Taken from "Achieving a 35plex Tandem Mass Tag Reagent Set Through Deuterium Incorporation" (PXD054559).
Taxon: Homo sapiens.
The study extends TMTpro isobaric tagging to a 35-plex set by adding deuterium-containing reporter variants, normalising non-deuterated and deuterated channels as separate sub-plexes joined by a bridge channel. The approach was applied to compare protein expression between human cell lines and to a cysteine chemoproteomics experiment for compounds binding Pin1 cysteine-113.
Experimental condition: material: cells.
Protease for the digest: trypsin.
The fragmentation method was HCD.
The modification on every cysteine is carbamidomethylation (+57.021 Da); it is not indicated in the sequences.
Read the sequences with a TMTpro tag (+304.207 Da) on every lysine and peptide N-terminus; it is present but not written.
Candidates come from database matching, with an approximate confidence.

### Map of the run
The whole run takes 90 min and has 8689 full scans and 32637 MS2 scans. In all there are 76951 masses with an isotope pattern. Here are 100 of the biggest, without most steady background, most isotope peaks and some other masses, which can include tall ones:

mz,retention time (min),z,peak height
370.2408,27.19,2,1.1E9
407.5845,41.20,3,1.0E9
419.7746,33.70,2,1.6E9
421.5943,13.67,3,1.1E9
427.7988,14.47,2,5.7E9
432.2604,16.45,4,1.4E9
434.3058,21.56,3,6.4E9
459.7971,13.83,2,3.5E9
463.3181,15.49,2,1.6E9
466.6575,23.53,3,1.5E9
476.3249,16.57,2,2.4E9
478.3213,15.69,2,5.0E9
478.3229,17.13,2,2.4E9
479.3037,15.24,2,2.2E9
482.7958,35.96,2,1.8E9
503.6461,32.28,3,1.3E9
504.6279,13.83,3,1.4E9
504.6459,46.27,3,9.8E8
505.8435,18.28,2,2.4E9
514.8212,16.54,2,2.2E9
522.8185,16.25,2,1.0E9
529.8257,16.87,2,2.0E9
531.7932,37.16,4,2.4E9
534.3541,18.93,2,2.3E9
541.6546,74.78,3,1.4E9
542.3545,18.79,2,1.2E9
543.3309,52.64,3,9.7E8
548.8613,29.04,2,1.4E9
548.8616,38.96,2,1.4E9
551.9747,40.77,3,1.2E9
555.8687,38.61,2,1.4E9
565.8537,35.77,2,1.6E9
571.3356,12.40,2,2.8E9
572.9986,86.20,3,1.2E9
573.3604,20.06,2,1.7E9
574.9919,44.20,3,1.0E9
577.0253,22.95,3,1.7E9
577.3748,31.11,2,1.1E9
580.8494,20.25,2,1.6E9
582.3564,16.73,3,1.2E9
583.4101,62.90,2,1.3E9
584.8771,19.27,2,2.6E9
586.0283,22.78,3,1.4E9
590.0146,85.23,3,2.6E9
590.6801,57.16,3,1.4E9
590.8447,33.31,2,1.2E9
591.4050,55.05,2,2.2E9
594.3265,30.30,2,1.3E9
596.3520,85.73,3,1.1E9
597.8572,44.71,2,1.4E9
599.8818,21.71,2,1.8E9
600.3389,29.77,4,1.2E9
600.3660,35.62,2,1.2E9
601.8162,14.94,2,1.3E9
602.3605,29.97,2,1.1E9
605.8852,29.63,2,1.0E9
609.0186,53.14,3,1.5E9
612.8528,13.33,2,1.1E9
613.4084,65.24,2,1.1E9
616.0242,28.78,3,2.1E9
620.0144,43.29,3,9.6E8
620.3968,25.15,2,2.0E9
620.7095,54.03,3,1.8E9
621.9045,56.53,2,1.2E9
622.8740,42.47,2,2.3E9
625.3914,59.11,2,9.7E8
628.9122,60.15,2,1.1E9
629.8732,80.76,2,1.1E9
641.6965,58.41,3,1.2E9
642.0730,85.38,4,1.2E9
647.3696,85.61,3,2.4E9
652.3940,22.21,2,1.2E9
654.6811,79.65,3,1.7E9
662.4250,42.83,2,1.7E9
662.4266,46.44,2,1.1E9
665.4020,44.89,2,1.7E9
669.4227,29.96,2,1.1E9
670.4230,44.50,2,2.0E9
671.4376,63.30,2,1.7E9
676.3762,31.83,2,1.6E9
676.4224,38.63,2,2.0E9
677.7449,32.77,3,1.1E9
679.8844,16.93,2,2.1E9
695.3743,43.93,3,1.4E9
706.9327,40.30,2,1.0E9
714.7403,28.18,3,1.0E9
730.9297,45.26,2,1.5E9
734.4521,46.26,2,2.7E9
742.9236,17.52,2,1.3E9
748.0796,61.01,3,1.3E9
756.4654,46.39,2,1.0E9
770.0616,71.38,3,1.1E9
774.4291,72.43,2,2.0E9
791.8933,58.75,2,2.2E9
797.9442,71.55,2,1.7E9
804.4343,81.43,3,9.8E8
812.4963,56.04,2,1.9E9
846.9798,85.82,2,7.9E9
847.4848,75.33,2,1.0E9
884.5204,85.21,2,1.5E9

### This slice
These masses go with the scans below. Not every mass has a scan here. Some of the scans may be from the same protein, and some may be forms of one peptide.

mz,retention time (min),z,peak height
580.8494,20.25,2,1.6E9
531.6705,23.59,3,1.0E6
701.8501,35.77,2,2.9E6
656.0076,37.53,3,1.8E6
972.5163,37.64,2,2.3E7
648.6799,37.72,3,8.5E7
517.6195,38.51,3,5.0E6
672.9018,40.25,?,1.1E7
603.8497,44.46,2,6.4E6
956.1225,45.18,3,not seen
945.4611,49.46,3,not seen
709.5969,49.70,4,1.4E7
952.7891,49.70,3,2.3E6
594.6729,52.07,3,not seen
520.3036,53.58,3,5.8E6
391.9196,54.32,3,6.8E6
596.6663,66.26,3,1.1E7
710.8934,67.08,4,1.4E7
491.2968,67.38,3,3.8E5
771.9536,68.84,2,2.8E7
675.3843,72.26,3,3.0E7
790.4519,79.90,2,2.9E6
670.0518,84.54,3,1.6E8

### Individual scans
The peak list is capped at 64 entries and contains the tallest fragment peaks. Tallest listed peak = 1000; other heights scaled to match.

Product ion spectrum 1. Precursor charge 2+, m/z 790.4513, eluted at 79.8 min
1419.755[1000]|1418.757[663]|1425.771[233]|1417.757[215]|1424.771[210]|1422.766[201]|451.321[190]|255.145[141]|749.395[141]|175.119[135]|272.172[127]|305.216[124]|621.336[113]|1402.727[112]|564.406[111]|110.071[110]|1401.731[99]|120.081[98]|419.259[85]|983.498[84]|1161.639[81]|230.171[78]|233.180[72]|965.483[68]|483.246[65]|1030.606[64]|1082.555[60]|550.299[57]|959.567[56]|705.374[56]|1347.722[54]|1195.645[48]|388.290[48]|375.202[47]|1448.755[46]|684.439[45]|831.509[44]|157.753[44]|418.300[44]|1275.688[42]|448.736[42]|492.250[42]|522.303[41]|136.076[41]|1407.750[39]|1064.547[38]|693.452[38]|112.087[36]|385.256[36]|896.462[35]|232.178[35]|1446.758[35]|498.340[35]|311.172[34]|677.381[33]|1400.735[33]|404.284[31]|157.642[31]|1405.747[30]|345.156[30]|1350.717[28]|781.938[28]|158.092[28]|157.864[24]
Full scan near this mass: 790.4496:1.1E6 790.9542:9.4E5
Fragment annotation: {"y1": 175.119, "y2": 272.172, "y3": 385.256, "y4": 498.340, "y6": 684.439, "y7": 831.509, "y8": 959.567, "y9": 1030.606, "y10": 1161.639, "b1": 419.259, "b2": 550.299, "b3": 621.336, "b4": 749.395, "b5": 896.462, "b6": 983.498, "b7": 1082.555, "b8": 1195.645, "y1-NH3": 158.092, "y2-NH3": 255.145, "b6-H2O": 965.483, "b7-H2O": 1064.547, "a2": 522.303, "prec-NH3++": 781.938, "R-NH3 immonium": 112.087, "F immonium": 120.081, "intact tag": 305.216}
Sequences that fit:
  NMAQFSVLLPR - 99%

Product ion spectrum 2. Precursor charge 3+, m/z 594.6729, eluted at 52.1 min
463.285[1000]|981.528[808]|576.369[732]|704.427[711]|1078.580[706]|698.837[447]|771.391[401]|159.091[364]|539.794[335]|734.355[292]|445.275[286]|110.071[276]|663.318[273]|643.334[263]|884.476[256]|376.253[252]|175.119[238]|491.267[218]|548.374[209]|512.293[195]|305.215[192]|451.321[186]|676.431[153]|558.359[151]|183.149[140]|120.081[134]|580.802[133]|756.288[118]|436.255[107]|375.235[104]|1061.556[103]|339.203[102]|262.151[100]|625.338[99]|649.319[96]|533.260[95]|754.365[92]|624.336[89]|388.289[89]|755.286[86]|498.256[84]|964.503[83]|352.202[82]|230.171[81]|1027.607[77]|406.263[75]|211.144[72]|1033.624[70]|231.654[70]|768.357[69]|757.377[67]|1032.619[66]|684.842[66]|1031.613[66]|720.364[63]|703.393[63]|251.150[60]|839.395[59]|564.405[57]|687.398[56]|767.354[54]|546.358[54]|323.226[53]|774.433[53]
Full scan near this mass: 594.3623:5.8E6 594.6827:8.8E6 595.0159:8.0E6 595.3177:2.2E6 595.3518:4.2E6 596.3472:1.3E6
Fragment annotation: {"y1": 175.119, "y2": 262.151, "y3": 375.235, "y4": 512.293, "y5": 643.334, "y6": 771.391, "y7": 884.476, "y8": 981.528, "y8++": 491.267, "y9": 1078.580, "y9++": 539.794, "b1": 376.253, "b2": 463.285, "b3": 576.369, "b4": 704.427, "y6-NH3": 754.365, "y8-NH3": 964.503, "y9-NH3": 1061.556, "b2-H2O": 445.275, "b3-H2O": 558.359, "b4-NH3": 687.398, "a3": 548.374, "a4": 676.431, "internal PL-CO": 183.149, "internal PL": 211.144, "internal HL": 251.150, "internal LQP": 339.203, "internal LQPP": 436.255, "H immonium": 110.071, "intact tag": 305.215}
Sequences that fit:
  ASLQPPLQMHLSR - 99%

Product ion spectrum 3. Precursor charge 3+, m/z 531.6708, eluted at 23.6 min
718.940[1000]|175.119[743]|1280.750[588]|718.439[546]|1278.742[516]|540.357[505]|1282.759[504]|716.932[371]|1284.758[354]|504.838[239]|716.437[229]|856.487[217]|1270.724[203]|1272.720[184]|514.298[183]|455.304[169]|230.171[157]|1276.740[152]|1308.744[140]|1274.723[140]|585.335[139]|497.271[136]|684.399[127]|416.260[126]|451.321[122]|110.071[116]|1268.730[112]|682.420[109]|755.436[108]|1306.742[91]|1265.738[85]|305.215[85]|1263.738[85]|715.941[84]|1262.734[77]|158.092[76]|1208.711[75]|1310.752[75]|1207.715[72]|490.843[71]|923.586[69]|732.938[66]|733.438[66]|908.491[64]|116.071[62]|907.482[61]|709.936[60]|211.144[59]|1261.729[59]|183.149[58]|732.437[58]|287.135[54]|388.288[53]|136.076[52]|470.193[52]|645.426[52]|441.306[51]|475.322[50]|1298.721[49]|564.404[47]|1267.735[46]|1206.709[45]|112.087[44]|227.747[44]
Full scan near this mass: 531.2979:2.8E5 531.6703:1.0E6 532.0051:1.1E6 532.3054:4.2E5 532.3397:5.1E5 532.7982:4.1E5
Fragment annotation: {"y1": 175.119, "y4": 514.298, "y5": 585.335, "y6": 684.399, "y7": 755.436, "y8": 856.487, "b3++": 455.304, "b4++": 504.838, "b5++": 540.357, "b7++": 645.426, "y1-NH3": 158.092, "y2-NH3": 287.135, "y4-NH3": 497.271, "R-NH3 immonium": 112.087, "intact tag": 305.215}
Sequences that fit:
  KTAVAPIER - 99%

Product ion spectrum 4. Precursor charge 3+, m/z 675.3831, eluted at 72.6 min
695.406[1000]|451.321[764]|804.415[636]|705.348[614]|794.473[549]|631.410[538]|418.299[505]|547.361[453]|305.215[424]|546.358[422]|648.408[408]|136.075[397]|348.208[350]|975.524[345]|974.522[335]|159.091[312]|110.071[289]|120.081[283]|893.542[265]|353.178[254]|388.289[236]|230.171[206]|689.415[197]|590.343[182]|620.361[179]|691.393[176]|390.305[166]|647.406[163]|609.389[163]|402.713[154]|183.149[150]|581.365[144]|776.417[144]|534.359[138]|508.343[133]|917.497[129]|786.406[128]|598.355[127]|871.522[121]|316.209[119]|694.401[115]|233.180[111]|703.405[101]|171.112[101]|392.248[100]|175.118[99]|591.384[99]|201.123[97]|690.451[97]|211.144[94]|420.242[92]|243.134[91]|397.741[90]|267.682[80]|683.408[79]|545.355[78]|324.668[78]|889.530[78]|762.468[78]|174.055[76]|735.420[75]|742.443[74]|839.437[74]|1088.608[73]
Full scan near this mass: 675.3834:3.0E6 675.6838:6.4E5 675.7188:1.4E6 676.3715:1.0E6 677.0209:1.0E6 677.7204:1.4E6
Fragment annotation: {"y1": 451.321, "y2": 598.355, "y3": 695.406, "y3++": 348.208, "b1": 420.242, "b4": 705.348, "b5": 804.415, "b6": 917.497, "b7": 974.522, "y2-CH4SO": 534.359, "y3-CH4SO": 631.410, "y3-CH4SO++": 316.209, "b5-H2O": 786.406, "a1": 392.248, "a5": 776.417, "intact tag": 305.215, "b7 iso1": 975.524}
Sequences that fit:
  DNNGVIGLLEPM(+15.99)K - 99%

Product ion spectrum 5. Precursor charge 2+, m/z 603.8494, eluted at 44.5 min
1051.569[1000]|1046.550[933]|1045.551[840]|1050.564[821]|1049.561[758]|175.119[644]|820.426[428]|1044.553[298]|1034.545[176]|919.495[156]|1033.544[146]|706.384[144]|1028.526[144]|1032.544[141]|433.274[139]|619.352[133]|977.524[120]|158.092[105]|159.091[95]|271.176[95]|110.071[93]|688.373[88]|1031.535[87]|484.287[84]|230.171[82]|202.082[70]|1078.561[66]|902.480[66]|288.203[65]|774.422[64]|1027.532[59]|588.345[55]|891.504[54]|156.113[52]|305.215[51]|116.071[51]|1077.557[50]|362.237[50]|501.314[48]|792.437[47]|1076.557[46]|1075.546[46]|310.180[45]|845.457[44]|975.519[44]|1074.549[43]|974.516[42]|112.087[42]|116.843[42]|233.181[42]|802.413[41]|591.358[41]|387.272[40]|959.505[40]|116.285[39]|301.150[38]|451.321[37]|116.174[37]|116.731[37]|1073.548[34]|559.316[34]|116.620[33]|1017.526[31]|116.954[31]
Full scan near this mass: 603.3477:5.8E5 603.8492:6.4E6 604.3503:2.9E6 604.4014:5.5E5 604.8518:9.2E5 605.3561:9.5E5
Fragment annotation: {"y1": 175.119, "y2": 288.203, "y3": 387.272, "y4": 501.314, "y5": 588.345, "y6": 774.422, "y7": 845.457, "b1": 362.237, "b2": 433.274, "b3": 619.352, "b4": 706.384, "b5": 820.426, "b6": 919.495, "y1-NH3": 158.092, "y2-NH3": 271.176, "y4-NH3": 484.287, "b4-H2O": 688.373, "b5-H2O": 802.413, "a3": 591.358, "a5": 792.437, "a6": 891.504, "internal SNV": 301.150, "R-NH3 immonium": 112.087, "W immonium": 159.091, "intact tag": 305.215}
Sequences that fit:
  GAWSNVLR - 99%

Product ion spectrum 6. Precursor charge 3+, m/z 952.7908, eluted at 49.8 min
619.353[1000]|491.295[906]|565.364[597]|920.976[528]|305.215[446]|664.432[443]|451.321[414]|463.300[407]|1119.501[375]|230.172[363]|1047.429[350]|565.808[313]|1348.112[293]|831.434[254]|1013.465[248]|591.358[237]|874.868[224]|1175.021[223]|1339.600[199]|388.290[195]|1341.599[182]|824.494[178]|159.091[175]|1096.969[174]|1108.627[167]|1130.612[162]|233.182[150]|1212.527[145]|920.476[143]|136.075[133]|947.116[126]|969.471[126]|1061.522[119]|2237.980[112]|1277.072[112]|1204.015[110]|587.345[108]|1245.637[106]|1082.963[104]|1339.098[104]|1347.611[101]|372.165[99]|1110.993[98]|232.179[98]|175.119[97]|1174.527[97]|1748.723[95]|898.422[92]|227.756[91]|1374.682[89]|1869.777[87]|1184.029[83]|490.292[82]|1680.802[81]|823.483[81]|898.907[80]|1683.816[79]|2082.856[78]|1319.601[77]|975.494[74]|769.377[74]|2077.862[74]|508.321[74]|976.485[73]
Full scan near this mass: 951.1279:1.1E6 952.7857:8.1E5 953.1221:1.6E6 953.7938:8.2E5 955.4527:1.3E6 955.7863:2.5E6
Fragment annotation: {"y1": 451.321, "y2": 565.364, "y3": 664.432, "y8": 1108.627, "y9": 1245.637, "y10": 1374.682, "y11++": 769.377, "y13++": 898.422, "y15++": 1013.465, "y17++": 1119.501, "b1": 491.295, "b2": 619.353, "b4": 831.434, "b6": 1061.522, "b8": 1319.601, "b11": 1748.723, "y17-NH3++": 1110.993, "y18-H2O++": 1174.527, "y18-NH3++": 1175.021, "a1": 463.300, "a2": 591.358, "prec-NH3+++": 947.116, "Y immonium": 136.075, "W immonium": 159.091, "intact tag": 305.215}
Sequences that fit:
  WQPDTEEEYEDSSGNVVNK plus a sodium ion in place of a proton (+21.982 Da), site not determined - 90%

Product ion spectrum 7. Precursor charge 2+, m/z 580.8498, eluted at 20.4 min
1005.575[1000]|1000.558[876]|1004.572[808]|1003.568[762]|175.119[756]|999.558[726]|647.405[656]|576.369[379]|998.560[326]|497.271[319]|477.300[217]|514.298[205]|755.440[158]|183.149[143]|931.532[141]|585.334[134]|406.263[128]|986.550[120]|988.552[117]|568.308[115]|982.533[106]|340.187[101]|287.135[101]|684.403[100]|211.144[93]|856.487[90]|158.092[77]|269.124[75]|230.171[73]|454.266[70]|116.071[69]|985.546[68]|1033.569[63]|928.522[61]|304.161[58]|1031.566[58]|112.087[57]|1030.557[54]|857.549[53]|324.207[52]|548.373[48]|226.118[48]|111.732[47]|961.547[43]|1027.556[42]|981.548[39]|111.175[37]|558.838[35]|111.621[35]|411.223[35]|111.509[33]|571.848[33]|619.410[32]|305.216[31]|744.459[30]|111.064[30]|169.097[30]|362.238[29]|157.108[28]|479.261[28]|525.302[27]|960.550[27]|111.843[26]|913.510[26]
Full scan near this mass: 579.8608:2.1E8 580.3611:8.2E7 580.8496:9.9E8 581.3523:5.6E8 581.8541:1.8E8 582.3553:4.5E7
Against scan 3, this peptide measures about 432.31 Da lighter. Recurring here: that scan's y1, y4, y5, y6 and y7.
Fragment annotation: {"y1": 175.119, "y2": 304.161, "y4": 514.298, "y5": 585.334, "y6": 684.403, "y7": 755.440, "b1": 406.263, "b2": 477.300, "b3": 576.369, "b4": 647.405, "b5": 744.459, "b6": 857.549, "y1-H2O": 157.108, "y1-NH3": 158.092, "y2-NH3": 287.135, "y4-NH3": 497.271, "y5-NH3": 568.308, "a3": 548.373, "a4": 619.410, "prec-H2O++": 571.848, "internal PIE": 340.187, "internal APIE": 411.223, "R-NH3 immonium": 112.087, "intact tag": 305.216}
Sequences that fit:
  TAVAPIER - 99%

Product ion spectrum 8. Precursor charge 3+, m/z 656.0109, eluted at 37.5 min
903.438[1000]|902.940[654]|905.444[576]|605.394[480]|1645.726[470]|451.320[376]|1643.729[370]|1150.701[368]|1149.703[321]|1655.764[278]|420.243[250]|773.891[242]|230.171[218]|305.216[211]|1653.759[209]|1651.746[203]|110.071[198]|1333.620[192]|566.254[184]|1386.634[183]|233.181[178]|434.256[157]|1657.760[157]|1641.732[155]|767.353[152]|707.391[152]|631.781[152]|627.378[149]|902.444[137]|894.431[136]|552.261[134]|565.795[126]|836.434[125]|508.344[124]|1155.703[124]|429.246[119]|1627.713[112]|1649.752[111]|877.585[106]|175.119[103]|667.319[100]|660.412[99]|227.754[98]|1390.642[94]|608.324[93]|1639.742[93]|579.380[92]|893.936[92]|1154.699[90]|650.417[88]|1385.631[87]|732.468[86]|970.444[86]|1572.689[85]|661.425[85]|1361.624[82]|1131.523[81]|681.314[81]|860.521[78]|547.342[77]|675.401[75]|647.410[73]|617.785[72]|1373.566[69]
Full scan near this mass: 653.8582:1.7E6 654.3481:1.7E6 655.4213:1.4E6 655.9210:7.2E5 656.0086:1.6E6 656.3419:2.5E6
Fragment annotation: {"y1": 451.320, "y2": 508.344, "y3": 605.394, "y8++": 565.795, "y12++": 773.891, "b1": 420.243, "b3": 608.324, "b4": 707.391, "b5": 836.434, "b8": 1131.523, "b10": 1361.624, "a10": 1333.620, "intact tag": 305.216}
Sequences that fit:
  DTSVEGSEMVPGK with a sodium ion in place of a proton (+21.982 Da) (unlocalised) - 90%

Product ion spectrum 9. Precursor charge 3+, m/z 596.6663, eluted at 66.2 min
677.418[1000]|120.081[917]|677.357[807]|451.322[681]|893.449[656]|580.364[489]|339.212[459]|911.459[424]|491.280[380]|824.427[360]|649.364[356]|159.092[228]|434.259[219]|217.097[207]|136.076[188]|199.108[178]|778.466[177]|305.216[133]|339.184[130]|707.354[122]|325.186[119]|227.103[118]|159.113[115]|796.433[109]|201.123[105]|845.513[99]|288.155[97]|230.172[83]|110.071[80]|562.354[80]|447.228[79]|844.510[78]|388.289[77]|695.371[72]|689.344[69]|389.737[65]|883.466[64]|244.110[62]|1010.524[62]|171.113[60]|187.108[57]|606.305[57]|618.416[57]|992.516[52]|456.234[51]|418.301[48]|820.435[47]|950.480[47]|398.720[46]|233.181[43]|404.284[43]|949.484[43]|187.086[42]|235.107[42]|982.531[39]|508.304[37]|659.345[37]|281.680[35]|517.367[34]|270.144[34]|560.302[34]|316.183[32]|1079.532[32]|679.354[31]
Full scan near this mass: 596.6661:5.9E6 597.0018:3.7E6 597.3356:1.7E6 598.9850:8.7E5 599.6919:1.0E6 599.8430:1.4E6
Fragment annotation: {"y1": 451.322, "y2": 580.364, "y3": 677.418, "y3++": 339.212, "y4": 778.466, "y4++": 389.737, "y8++": 649.364, "b1": 434.259, "b2": 491.280, "b3": 677.357, "b4": 824.427, "b5": 911.459, "b6": 1010.524, "y2-H2O": 562.354, "y2-H2O++": 281.680, "b3-H2O": 659.345, "b5-H2O": 893.449, "b6-H2O": 992.516, "a4": 796.433, "a5": 883.466, "a6": 982.531, "internal SV-CO": 159.113, "internal TP-CO": 171.113, "internal SV": 187.108, "internal TP": 199.108, "internal VT": 201.123, "internal FS-H2O": 217.097, "internal PE": 227.103, "internal FS": 235.107, "internal GW": 244.110, "internal SVT-H2O": 270.144, "internal SVT": 288.155, "F immonium": 120.081, "W immonium": 159.092, "intact tag": 305.216}
Sequences that fit:
  EGWFSVTPEK - 99%

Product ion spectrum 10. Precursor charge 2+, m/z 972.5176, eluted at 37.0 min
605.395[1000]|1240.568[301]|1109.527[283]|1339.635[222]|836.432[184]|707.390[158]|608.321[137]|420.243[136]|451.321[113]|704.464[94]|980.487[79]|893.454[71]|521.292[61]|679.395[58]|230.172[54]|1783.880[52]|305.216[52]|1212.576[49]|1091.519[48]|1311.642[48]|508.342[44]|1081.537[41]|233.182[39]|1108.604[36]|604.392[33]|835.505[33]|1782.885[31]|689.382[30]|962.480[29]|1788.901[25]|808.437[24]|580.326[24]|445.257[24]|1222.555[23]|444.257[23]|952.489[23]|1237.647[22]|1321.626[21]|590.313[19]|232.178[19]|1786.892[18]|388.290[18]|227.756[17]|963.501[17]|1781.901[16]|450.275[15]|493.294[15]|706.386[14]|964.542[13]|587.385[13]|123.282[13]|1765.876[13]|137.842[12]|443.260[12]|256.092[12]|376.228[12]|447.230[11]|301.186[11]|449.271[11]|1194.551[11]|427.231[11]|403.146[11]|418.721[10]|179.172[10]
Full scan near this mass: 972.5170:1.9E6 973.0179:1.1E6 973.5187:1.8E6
Compared with scan 8, the neutral mass is about 21.99 Da lighter. Shared peaks include scan 8's b1, b3, b4, b5, y1, y2 and y3. Shifted by that mass: that scan's b8 to 1109.527, b10 to 1339.635.
Fragment annotation: {"y1": 451.321, "y2": 508.342, "y3": 605.395, "y4": 704.464, "y5": 835.505, "y6": 964.542, "y8": 1108.604, "y9": 1237.647, "b1": 420.243, "b2": 521.292, "b3": 608.321, "b4": 707.390, "b5": 836.432, "b6": 893.454, "b7": 980.487, "b8": 1109.527, "b9": 1240.568, "b10": 1339.635, "y3-H2O": 587.385, "b3-H2O": 590.313, "b4-H2O": 689.382, "b7-H2O": 962.480, "b8-H2O": 1091.519, "b9-H2O": 1222.555, "b10-H2O": 1321.626, "a2": 493.294, "a3": 580.326, "a4": 679.395, "a5": 808.437, "a7": 952.489, "a8": 1081.537, "a9": 1212.576, "a10": 1311.642, "prec-H2O++": 963.501, "internal EGSE": 403.146, "intact tag": 305.216}
Sequences that fit:
  DTSVEGSEMVPGK - 99%

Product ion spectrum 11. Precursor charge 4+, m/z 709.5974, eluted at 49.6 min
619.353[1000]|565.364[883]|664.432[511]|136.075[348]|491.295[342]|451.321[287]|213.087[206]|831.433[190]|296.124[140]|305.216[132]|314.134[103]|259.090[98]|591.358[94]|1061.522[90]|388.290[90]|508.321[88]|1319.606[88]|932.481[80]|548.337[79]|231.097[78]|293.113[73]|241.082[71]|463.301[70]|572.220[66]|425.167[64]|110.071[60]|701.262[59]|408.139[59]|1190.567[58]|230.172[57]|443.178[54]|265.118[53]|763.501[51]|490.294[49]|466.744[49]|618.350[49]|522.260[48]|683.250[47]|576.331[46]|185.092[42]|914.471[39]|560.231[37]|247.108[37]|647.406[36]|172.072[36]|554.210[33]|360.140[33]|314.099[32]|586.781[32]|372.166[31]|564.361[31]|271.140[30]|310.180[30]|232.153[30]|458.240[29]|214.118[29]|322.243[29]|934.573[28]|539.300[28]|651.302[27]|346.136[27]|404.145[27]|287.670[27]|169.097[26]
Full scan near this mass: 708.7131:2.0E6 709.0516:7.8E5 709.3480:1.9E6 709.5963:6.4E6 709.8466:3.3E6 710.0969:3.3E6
Fragment annotation: {"y1": 451.321, "y2": 565.364, "y3": 664.432, "y4": 763.501, "y6": 934.573, "b1": 491.295, "b2": 619.353, "b4": 831.433, "b5": 932.481, "b6": 1061.522, "b7": 1190.567, "b8": 1319.606, "y2-NH3": 548.337, "y3-NH3": 647.406, "b5-H2O": 914.471, "a1": 463.301, "a2": 591.358, "internal GN": 172.072, "internal PD-CO": 185.092, "internal PD": 213.087, "internal NV": 214.118, "internal TE": 231.097, "internal EE-H2O": 241.082, "internal EE": 259.090, "internal EY-CO": 265.118, "internal GNV": 271.140, "internal EY": 293.113, "internal PDT-H2O": 296.124, "internal PDT": 314.134, "internal SSGN": 346.136, "internal TEE": 360.140, "internal YED": 408.139, "internal PDTE": 443.178, "internal PDTEE": 572.220, "internal PDTEEE": 701.262, "Y immonium": 136.075, "intact tag": 305.216}
Sequences that fit:
  WQPDTEEEYEDSSGNVVNK selected as M+1 - 99%

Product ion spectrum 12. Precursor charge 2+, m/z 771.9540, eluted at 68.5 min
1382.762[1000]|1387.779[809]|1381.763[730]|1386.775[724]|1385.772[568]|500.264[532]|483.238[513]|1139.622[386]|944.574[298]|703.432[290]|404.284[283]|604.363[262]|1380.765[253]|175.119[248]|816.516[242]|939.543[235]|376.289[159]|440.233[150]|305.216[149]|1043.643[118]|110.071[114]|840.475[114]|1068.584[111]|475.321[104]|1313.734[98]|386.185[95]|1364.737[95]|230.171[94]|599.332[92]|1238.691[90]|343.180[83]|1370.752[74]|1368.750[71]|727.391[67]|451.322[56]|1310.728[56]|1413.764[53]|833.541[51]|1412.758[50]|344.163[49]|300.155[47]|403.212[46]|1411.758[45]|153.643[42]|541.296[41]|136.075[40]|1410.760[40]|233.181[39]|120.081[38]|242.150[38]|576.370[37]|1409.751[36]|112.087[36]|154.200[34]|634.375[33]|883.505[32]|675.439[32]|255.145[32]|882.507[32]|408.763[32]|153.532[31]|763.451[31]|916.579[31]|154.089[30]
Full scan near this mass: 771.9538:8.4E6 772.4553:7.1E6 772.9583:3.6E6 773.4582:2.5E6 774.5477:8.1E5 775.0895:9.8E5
Fragment annotation: {"y1": 175.119, "y3": 403.212, "y4": 500.264, "y5": 599.332, "y6": 727.391, "y7": 840.475, "y8": 939.543, "y9": 1068.584, "y10": 1139.622, "b1": 404.284, "b2": 475.321, "b3": 604.363, "b4": 703.432, "b5": 816.516, "b6": 944.574, "b7": 1043.643, "y3-NH3": 386.185, "y4-NH3": 483.238, "a1": 376.289, "a3": 576.370, "a4": 675.439, "a6": 916.579, "internal LQ": 242.150, "internal AEV": 300.155, "R-NH3 immonium": 112.087, "intact tag": 305.216}
Sequences that fit:
  VAEVLQVPPMR - 99%

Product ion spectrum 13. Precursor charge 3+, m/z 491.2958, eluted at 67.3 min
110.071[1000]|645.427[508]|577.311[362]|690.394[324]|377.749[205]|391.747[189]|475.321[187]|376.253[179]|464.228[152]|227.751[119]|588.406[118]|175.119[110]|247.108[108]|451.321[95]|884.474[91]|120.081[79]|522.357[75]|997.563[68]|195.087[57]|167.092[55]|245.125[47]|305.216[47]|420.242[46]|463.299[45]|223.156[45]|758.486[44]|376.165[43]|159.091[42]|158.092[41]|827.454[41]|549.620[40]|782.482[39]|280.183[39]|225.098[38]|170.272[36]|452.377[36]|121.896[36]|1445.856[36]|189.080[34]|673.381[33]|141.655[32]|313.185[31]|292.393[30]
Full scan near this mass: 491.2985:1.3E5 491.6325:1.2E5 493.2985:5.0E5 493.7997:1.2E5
Fragment annotation: {"y1": 175.119, "y4": 464.228, "y5": 577.311, "y6": 690.394, "y7": 827.454, "y8": 884.474, "y9": 997.563, "b1": 376.253, "b2": 475.321, "b3": 588.406, "b4": 645.427, "b5": 782.482, "b5++": 391.747, "y1-NH3": 158.092, "y2-NH3": 245.125, "y3-NH3": 376.165, "y6-NH3": 673.381, "internal GH-CO": 167.092, "internal GH": 195.087, "H immonium": 110.071, "intact tag": 305.216}
Sequences that fit:
  AVLGHLLAMSR - 99%

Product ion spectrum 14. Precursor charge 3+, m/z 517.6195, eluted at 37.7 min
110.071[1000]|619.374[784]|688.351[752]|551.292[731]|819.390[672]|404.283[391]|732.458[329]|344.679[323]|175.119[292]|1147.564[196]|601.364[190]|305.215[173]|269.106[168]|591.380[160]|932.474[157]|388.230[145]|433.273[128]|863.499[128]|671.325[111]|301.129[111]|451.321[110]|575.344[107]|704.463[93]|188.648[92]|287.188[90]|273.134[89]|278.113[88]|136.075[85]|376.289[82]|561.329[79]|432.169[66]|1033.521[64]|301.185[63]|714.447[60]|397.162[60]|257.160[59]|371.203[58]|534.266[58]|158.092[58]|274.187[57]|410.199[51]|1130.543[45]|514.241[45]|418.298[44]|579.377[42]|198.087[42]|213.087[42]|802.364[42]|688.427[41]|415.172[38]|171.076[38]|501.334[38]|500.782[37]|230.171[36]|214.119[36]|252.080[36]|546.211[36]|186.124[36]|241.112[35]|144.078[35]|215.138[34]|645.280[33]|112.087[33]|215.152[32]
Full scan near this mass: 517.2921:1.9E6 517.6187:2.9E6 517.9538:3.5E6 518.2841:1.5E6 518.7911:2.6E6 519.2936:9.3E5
Fragment annotation: {"y1": 175.119, "y2": 274.187, "y3": 388.230, "y4": 551.292, "y5": 688.351, "y5++": 344.679, "y6": 819.390, "y6++": 410.199, "y7": 932.474, "y8": 1033.521, "y9": 1147.564, "b1": 404.283, "b3": 619.374, "b4": 732.458, "b5": 863.499, "b6++": 500.782, "y1-NH3": 158.092, "y2-NH3": 257.160, "y3-NH3": 371.203, "y4-NH3": 534.266, "y5-NH3": 671.325, "y6-NH3": 802.364, "y9-NH3": 1130.543, "b3-H2O": 601.364, "b4-H2O": 714.447, "a1": 376.289, "a3": 591.380, "a4": 704.463, "internal NV-CO": 186.124, "internal NV": 214.119, "internal TL": 215.138, "internal MH-CO": 241.112, "internal MH": 269.106, "internal HY-CO": 273.134, "internal YN": 278.113, "internal HY": 301.129, "internal HYN": 415.172, "internal MHY": 432.169, "internal HYNV": 514.241, "internal MHYN": 546.211, "H immonium": 110.071, "R-NH3 immonium": 112.087, "Y immonium": 136.075, "intact tag": 305.215}
Sequences that fit:
  VNTLMHYNVR - 99%

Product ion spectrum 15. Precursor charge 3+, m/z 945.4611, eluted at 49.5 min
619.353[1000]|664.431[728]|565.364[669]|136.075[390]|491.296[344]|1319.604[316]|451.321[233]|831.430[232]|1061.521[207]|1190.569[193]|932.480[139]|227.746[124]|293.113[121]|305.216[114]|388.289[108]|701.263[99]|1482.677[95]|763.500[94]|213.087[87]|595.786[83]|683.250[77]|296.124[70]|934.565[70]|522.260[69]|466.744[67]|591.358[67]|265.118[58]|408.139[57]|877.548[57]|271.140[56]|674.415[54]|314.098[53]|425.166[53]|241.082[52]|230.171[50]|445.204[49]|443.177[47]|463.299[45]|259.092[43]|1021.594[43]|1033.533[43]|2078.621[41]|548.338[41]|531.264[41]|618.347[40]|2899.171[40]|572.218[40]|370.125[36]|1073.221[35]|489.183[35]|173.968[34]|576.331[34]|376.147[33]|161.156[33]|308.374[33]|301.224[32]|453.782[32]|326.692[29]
Relative to scan 6, the neutral mass is about 21.99 Da lighter. Recurring here: that scan's b1, b2, b4, b6, b8, y1, y2 and y3.
Fragment annotation: {"y1": 451.321, "y2": 565.364, "y3": 664.431, "y4": 763.500, "y5": 877.548, "y6": 934.565, "y7": 1021.594, "b1": 491.296, "b2": 619.353, "b4": 831.430, "b5": 932.480, "b6": 1061.521, "b7": 1190.569, "b8": 1319.604, "b9": 1482.677, "y2-NH3": 548.338, "a1": 463.299, "a2": 591.358, "a6": 1033.533, "internal PD": 213.087, "internal EE-H2O": 241.082, "internal EE": 259.092, "internal EY-CO": 265.118, "internal GNV": 271.140, "internal EY": 293.113, "internal YED": 408.139, "internal PDTE": 443.177, "internal TEEE": 489.183, "internal PDTEE": 572.218, "internal PDTEEE": 701.263, "Y immonium": 136.075, "intact tag": 305.216}
Sequences that fit:
  WQPDTEEEYEDSSGNVVNK - 99%

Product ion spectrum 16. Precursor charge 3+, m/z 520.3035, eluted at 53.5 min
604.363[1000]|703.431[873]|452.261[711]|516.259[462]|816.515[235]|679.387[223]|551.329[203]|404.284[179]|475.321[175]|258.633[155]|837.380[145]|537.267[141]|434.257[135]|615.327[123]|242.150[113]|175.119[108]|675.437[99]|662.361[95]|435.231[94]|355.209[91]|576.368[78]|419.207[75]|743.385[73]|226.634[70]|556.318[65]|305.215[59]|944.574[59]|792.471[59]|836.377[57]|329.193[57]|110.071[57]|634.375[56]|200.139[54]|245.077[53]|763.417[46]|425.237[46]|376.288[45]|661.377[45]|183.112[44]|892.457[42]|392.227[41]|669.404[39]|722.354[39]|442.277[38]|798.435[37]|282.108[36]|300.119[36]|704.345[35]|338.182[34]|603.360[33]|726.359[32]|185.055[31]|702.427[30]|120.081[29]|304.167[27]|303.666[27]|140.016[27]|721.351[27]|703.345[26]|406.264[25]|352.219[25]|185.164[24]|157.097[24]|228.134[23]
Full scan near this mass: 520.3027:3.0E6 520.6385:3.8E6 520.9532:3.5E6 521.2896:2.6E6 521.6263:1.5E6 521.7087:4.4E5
Compared with scan 12, this peptide measures about 16.00 Da heavier. The peaks in common include scan 12's b1, b2, b3, b4, b5, b6 and y1. Moved by the same mass: scan 12's y3 to 419.207, y4 to 516.259, y5 to 615.327, y6 to 743.385.
Fragment annotation: {"y1": 175.119, "y3": 419.207, "y4": 516.259, "y4++": 258.633, "y5": 615.327, "y6": 743.385, "b1": 404.284, "b2": 475.321, "b3": 604.363, "b4": 703.431, "b5": 816.515, "b6": 944.574, "y3-CH4SO": 355.209, "y4-CH4SO": 452.261, "y4-CH4SO++": 226.634, "y5-CH4SO": 551.329, "y6-CH4SO": 679.387, "y6-NH3": 726.359, "y7-CH4SO": 792.471, "a1": 376.288, "a3": 576.368, "a4": 675.437, "internal QV-CO": 200.139, "internal QV": 228.134, "internal LQ": 242.150, "intact tag": 305.215}
Sequences that fit:
  VAEVLQVPPM(+15.99)R - 99%

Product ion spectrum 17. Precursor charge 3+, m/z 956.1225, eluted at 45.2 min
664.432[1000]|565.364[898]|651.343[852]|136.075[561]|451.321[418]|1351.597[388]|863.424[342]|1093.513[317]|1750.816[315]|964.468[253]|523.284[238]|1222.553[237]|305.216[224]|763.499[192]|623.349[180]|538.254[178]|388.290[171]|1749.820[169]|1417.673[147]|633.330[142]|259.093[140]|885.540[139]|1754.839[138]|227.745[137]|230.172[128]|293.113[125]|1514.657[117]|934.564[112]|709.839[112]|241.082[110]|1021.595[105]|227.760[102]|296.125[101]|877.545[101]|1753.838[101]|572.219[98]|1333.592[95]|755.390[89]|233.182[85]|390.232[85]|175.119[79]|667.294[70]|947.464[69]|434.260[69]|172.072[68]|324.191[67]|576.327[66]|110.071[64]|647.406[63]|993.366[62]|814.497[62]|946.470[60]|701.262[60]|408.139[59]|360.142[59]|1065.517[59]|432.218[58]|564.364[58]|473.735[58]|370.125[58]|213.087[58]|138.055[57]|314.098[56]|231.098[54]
Relative to scan 15, the neutral mass is about 31.98 Da heavier. Recurring here: that scan's y1, y2, y3, y4, y5, y6 and y7. Shifted by that mass: that scan's b1 to 523.284, b2 to 651.343, b4 to 863.424, b5 to 964.468, b6 to 1093.513.
Fragment annotation: {"y1": 451.321, "y2": 565.364, "y3": 664.432, "y4": 763.499, "y5": 877.545, "y6": 934.564, "y7": 1021.595, "b1": 523.284, "b2": 651.343, "b4": 863.424, "b5": 964.468, "b6": 1093.513, "b7": 1222.553, "b8": 1351.597, "b9": 1514.657, "y3-NH3": 647.406, "b2-H2O": 633.330, "b8-H2O": 1333.592, "a2": 623.349, "a6": 1065.517, "internal GN": 172.072, "internal PD": 213.087, "internal TE": 231.098, "internal EE-H2O": 241.082, "internal EE": 259.093, "internal EY": 293.113, "internal TEE": 360.142, "internal YED": 408.139, "internal PDTEE": 572.219, "internal PDTEEE": 701.262, "Y immonium": 136.075, "intact tag": 305.216}
Sequences that fit:
  W(+31.99)QPDTEEEYEDSSGNVVNK - 90%

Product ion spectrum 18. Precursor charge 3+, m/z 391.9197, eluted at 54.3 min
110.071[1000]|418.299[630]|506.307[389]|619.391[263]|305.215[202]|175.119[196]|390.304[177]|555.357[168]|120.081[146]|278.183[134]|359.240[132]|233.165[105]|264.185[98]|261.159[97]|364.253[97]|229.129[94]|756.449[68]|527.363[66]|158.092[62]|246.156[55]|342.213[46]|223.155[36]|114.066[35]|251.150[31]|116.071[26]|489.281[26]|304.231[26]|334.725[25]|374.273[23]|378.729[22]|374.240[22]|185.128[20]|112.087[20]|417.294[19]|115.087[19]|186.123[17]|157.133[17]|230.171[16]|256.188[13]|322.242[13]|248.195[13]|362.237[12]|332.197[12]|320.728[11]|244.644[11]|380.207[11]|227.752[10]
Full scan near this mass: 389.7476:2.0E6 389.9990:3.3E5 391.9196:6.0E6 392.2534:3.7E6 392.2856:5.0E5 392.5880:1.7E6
Fragment annotation: {"y1": 175.119, "y2": 246.156, "y3": 359.240, "y4": 506.307, "y5": 619.391, "y6": 756.449, "y6++": 378.729, "b1": 418.299, "b2": 555.357, "b2++": 278.183, "b3++": 334.725, "y1-NH3": 158.092, "y2-NH3": 229.129, "y3-NH3": 342.213, "y4-NH3": 489.281, "a1": 390.304, "a2": 527.363, "internal LA-CO": 157.133, "internal LA": 185.128, "internal HL-CO": 223.155, "internal LF-CO": 233.165, "internal HL": 251.150, "internal LF": 261.159, "internal FLA": 332.197, "internal LFL": 374.240, "H immonium": 110.071, "R-NH3 immonium": 112.087, "F immonium": 120.081, "intact tag": 305.215}
Sequences that fit:
  LHLFLAR - 99%

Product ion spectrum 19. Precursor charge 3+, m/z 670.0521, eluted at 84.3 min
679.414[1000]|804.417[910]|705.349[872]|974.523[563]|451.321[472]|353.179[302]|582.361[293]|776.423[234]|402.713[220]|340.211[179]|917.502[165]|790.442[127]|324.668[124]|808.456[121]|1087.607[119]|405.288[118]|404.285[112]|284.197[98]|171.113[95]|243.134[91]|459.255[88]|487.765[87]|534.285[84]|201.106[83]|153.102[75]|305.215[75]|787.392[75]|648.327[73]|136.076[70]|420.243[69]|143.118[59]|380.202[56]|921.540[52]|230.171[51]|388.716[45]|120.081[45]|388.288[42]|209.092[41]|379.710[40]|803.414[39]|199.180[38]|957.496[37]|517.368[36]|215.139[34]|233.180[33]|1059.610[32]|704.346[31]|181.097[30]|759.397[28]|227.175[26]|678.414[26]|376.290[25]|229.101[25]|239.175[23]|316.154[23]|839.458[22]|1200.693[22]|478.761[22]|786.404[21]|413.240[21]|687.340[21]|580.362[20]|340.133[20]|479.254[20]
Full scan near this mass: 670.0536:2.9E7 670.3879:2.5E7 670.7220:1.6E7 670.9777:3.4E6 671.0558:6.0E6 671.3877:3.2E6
Compared with scan 4, this peptide measures about 15.99 Da lighter. Recurring here: scan 4's b1, b4, b5, b6, b7 and y1. Moved by the same mass, divided by the ion's charge: scan 4's y2 to 582.361, y3 to 679.414, y3++ to 340.211.
Fragment annotation: {"y1": 451.321, "y2": 582.361, "y3": 679.414, "y3++": 340.211, "y4": 808.456, "y5": 921.540, "b1": 420.243, "b2": 534.285, "b3": 648.327, "b4": 705.349, "b5": 804.417, "b6": 917.502, "b7": 974.523, "b8": 1087.607, "b9": 1200.693, "y4-H2O": 790.442, "b4-H2O": 687.340, "b5-H2O": 786.404, "b5-NH3": 787.392, "b7-NH3": 957.496, "a5": 776.423, "a8": 1059.610, "internal IG-CO": 143.118, "internal IG": 171.113, "internal LL-CO": 199.180, "internal PM-CO": 201.106, "internal LE-CO": 215.139, "internal LL": 227.175, "internal PM": 229.101, "internal LE": 243.134, "internal IGL": 284.197, "internal GLLE": 413.240, "intact tag": 305.215}
Sequences that fit:
  DNNGVIGLLEPMK - 99%

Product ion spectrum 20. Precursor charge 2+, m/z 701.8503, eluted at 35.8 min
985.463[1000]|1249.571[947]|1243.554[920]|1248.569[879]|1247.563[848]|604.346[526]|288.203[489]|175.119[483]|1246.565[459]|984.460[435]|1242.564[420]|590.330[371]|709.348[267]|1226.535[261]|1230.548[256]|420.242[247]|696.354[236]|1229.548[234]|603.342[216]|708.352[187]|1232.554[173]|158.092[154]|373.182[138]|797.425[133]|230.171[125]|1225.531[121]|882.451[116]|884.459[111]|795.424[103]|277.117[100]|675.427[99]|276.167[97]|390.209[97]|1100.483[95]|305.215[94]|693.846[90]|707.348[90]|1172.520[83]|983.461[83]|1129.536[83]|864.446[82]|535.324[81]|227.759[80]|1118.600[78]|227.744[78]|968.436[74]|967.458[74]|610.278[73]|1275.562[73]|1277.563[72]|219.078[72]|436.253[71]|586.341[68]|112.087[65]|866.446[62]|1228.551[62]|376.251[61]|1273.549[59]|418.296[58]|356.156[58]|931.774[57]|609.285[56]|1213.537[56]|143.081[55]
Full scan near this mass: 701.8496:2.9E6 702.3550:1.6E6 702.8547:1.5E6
Fragment annotation: {"y1": 175.119, "y2": 276.167, "y3": 390.209, "y6": 707.348, "y8": 983.461, "b1": 420.242, "b3": 696.354, "b4": 795.424, "b5": 882.451, "y1-NH3": 158.092, "y3-NH3": 373.182, "b5-H2O": 864.446, "R-NH3 immonium": 112.087, "intact tag": 305.215}
Sequences that fit:
  DFEVSMNTR - 90%

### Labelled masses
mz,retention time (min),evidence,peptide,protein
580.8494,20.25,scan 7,TAVAPIER,SLC25A6 (or a close relative)
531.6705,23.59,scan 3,KTAVAPIER,SLC25A6 (or a close relative)
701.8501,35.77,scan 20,DFEVSMNTR,TGS1
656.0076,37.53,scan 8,DTSVEGSEMVPGK with a sodium ion in place of a proton (+21.982 Da) (unlocalised),RCC1
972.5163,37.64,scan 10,DTSVEGSEMVPGK,RCC1
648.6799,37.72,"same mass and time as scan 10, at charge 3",DTSVEGSEMVPGK,RCC1
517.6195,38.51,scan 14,VNTLMHYNVR,PLXNB2
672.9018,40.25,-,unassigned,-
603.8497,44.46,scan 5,GAWSNVLR,SLC25A6 (or a close relative)
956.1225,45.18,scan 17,W(+31.99)QPDTEEEYEDSSGNVVNK,SF3A3
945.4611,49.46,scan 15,WQPDTEEEYEDSSGNVVNK,SF3A3
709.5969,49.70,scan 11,WQPDTEEEYEDSSGNVVNK selected as M+1,SF3A3
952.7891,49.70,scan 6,"WQPDTEEEYEDSSGNVVNK, carrying a sodium ion in place of a proton (+21.982 Da) at an undetermined site",SF3A3
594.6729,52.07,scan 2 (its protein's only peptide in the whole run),ASLQPPLQMHLSR,TDRD7 (rests on one peptide)
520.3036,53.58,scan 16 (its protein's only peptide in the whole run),VAEVLQVPPM(+15.99)R,NDUFV2 (rests on one peptide)
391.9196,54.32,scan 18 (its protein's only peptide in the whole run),LHLFLAR,PNMA1 (rests on one peptide)
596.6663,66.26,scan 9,EGWFSVTPEK,TGS1
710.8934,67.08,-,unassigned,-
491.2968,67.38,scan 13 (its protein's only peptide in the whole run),AVLGHLLAMSR,FANCC (rests on one peptide)
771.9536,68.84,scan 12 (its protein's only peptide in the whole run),VAEVLQVPPMR,NDUFV2 (rests on one peptide)
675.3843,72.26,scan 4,DNNGVIGLLEPM(+15.99)K,RCC1
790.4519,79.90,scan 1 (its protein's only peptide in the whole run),NMAQFSVLLPR,MTAP (rests on one peptide)
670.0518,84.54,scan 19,DNNGVIGLLEPMK,RCC1

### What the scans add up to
- Scans 3, 5 and 7: 3 peptides of ADP/ATP translocase 3 (SLC25A6, P12236). These scans cover residues 23-31 and 273-280 of its 298 residues. Each could also come from a close relative.
- Scans 4, 8, 10 and 19: 2 peptides of Regulator of chromosome condensation (RCC1, P18754). These scans cover residues 102-114 and 148-160 of its 421 residues.
- Scans 9 and 20: 2 peptides of Trimethylguanosine synthase (TGS1, Q96RS0). These scans cover residues 111-119 and 667-676 of its 853 residues.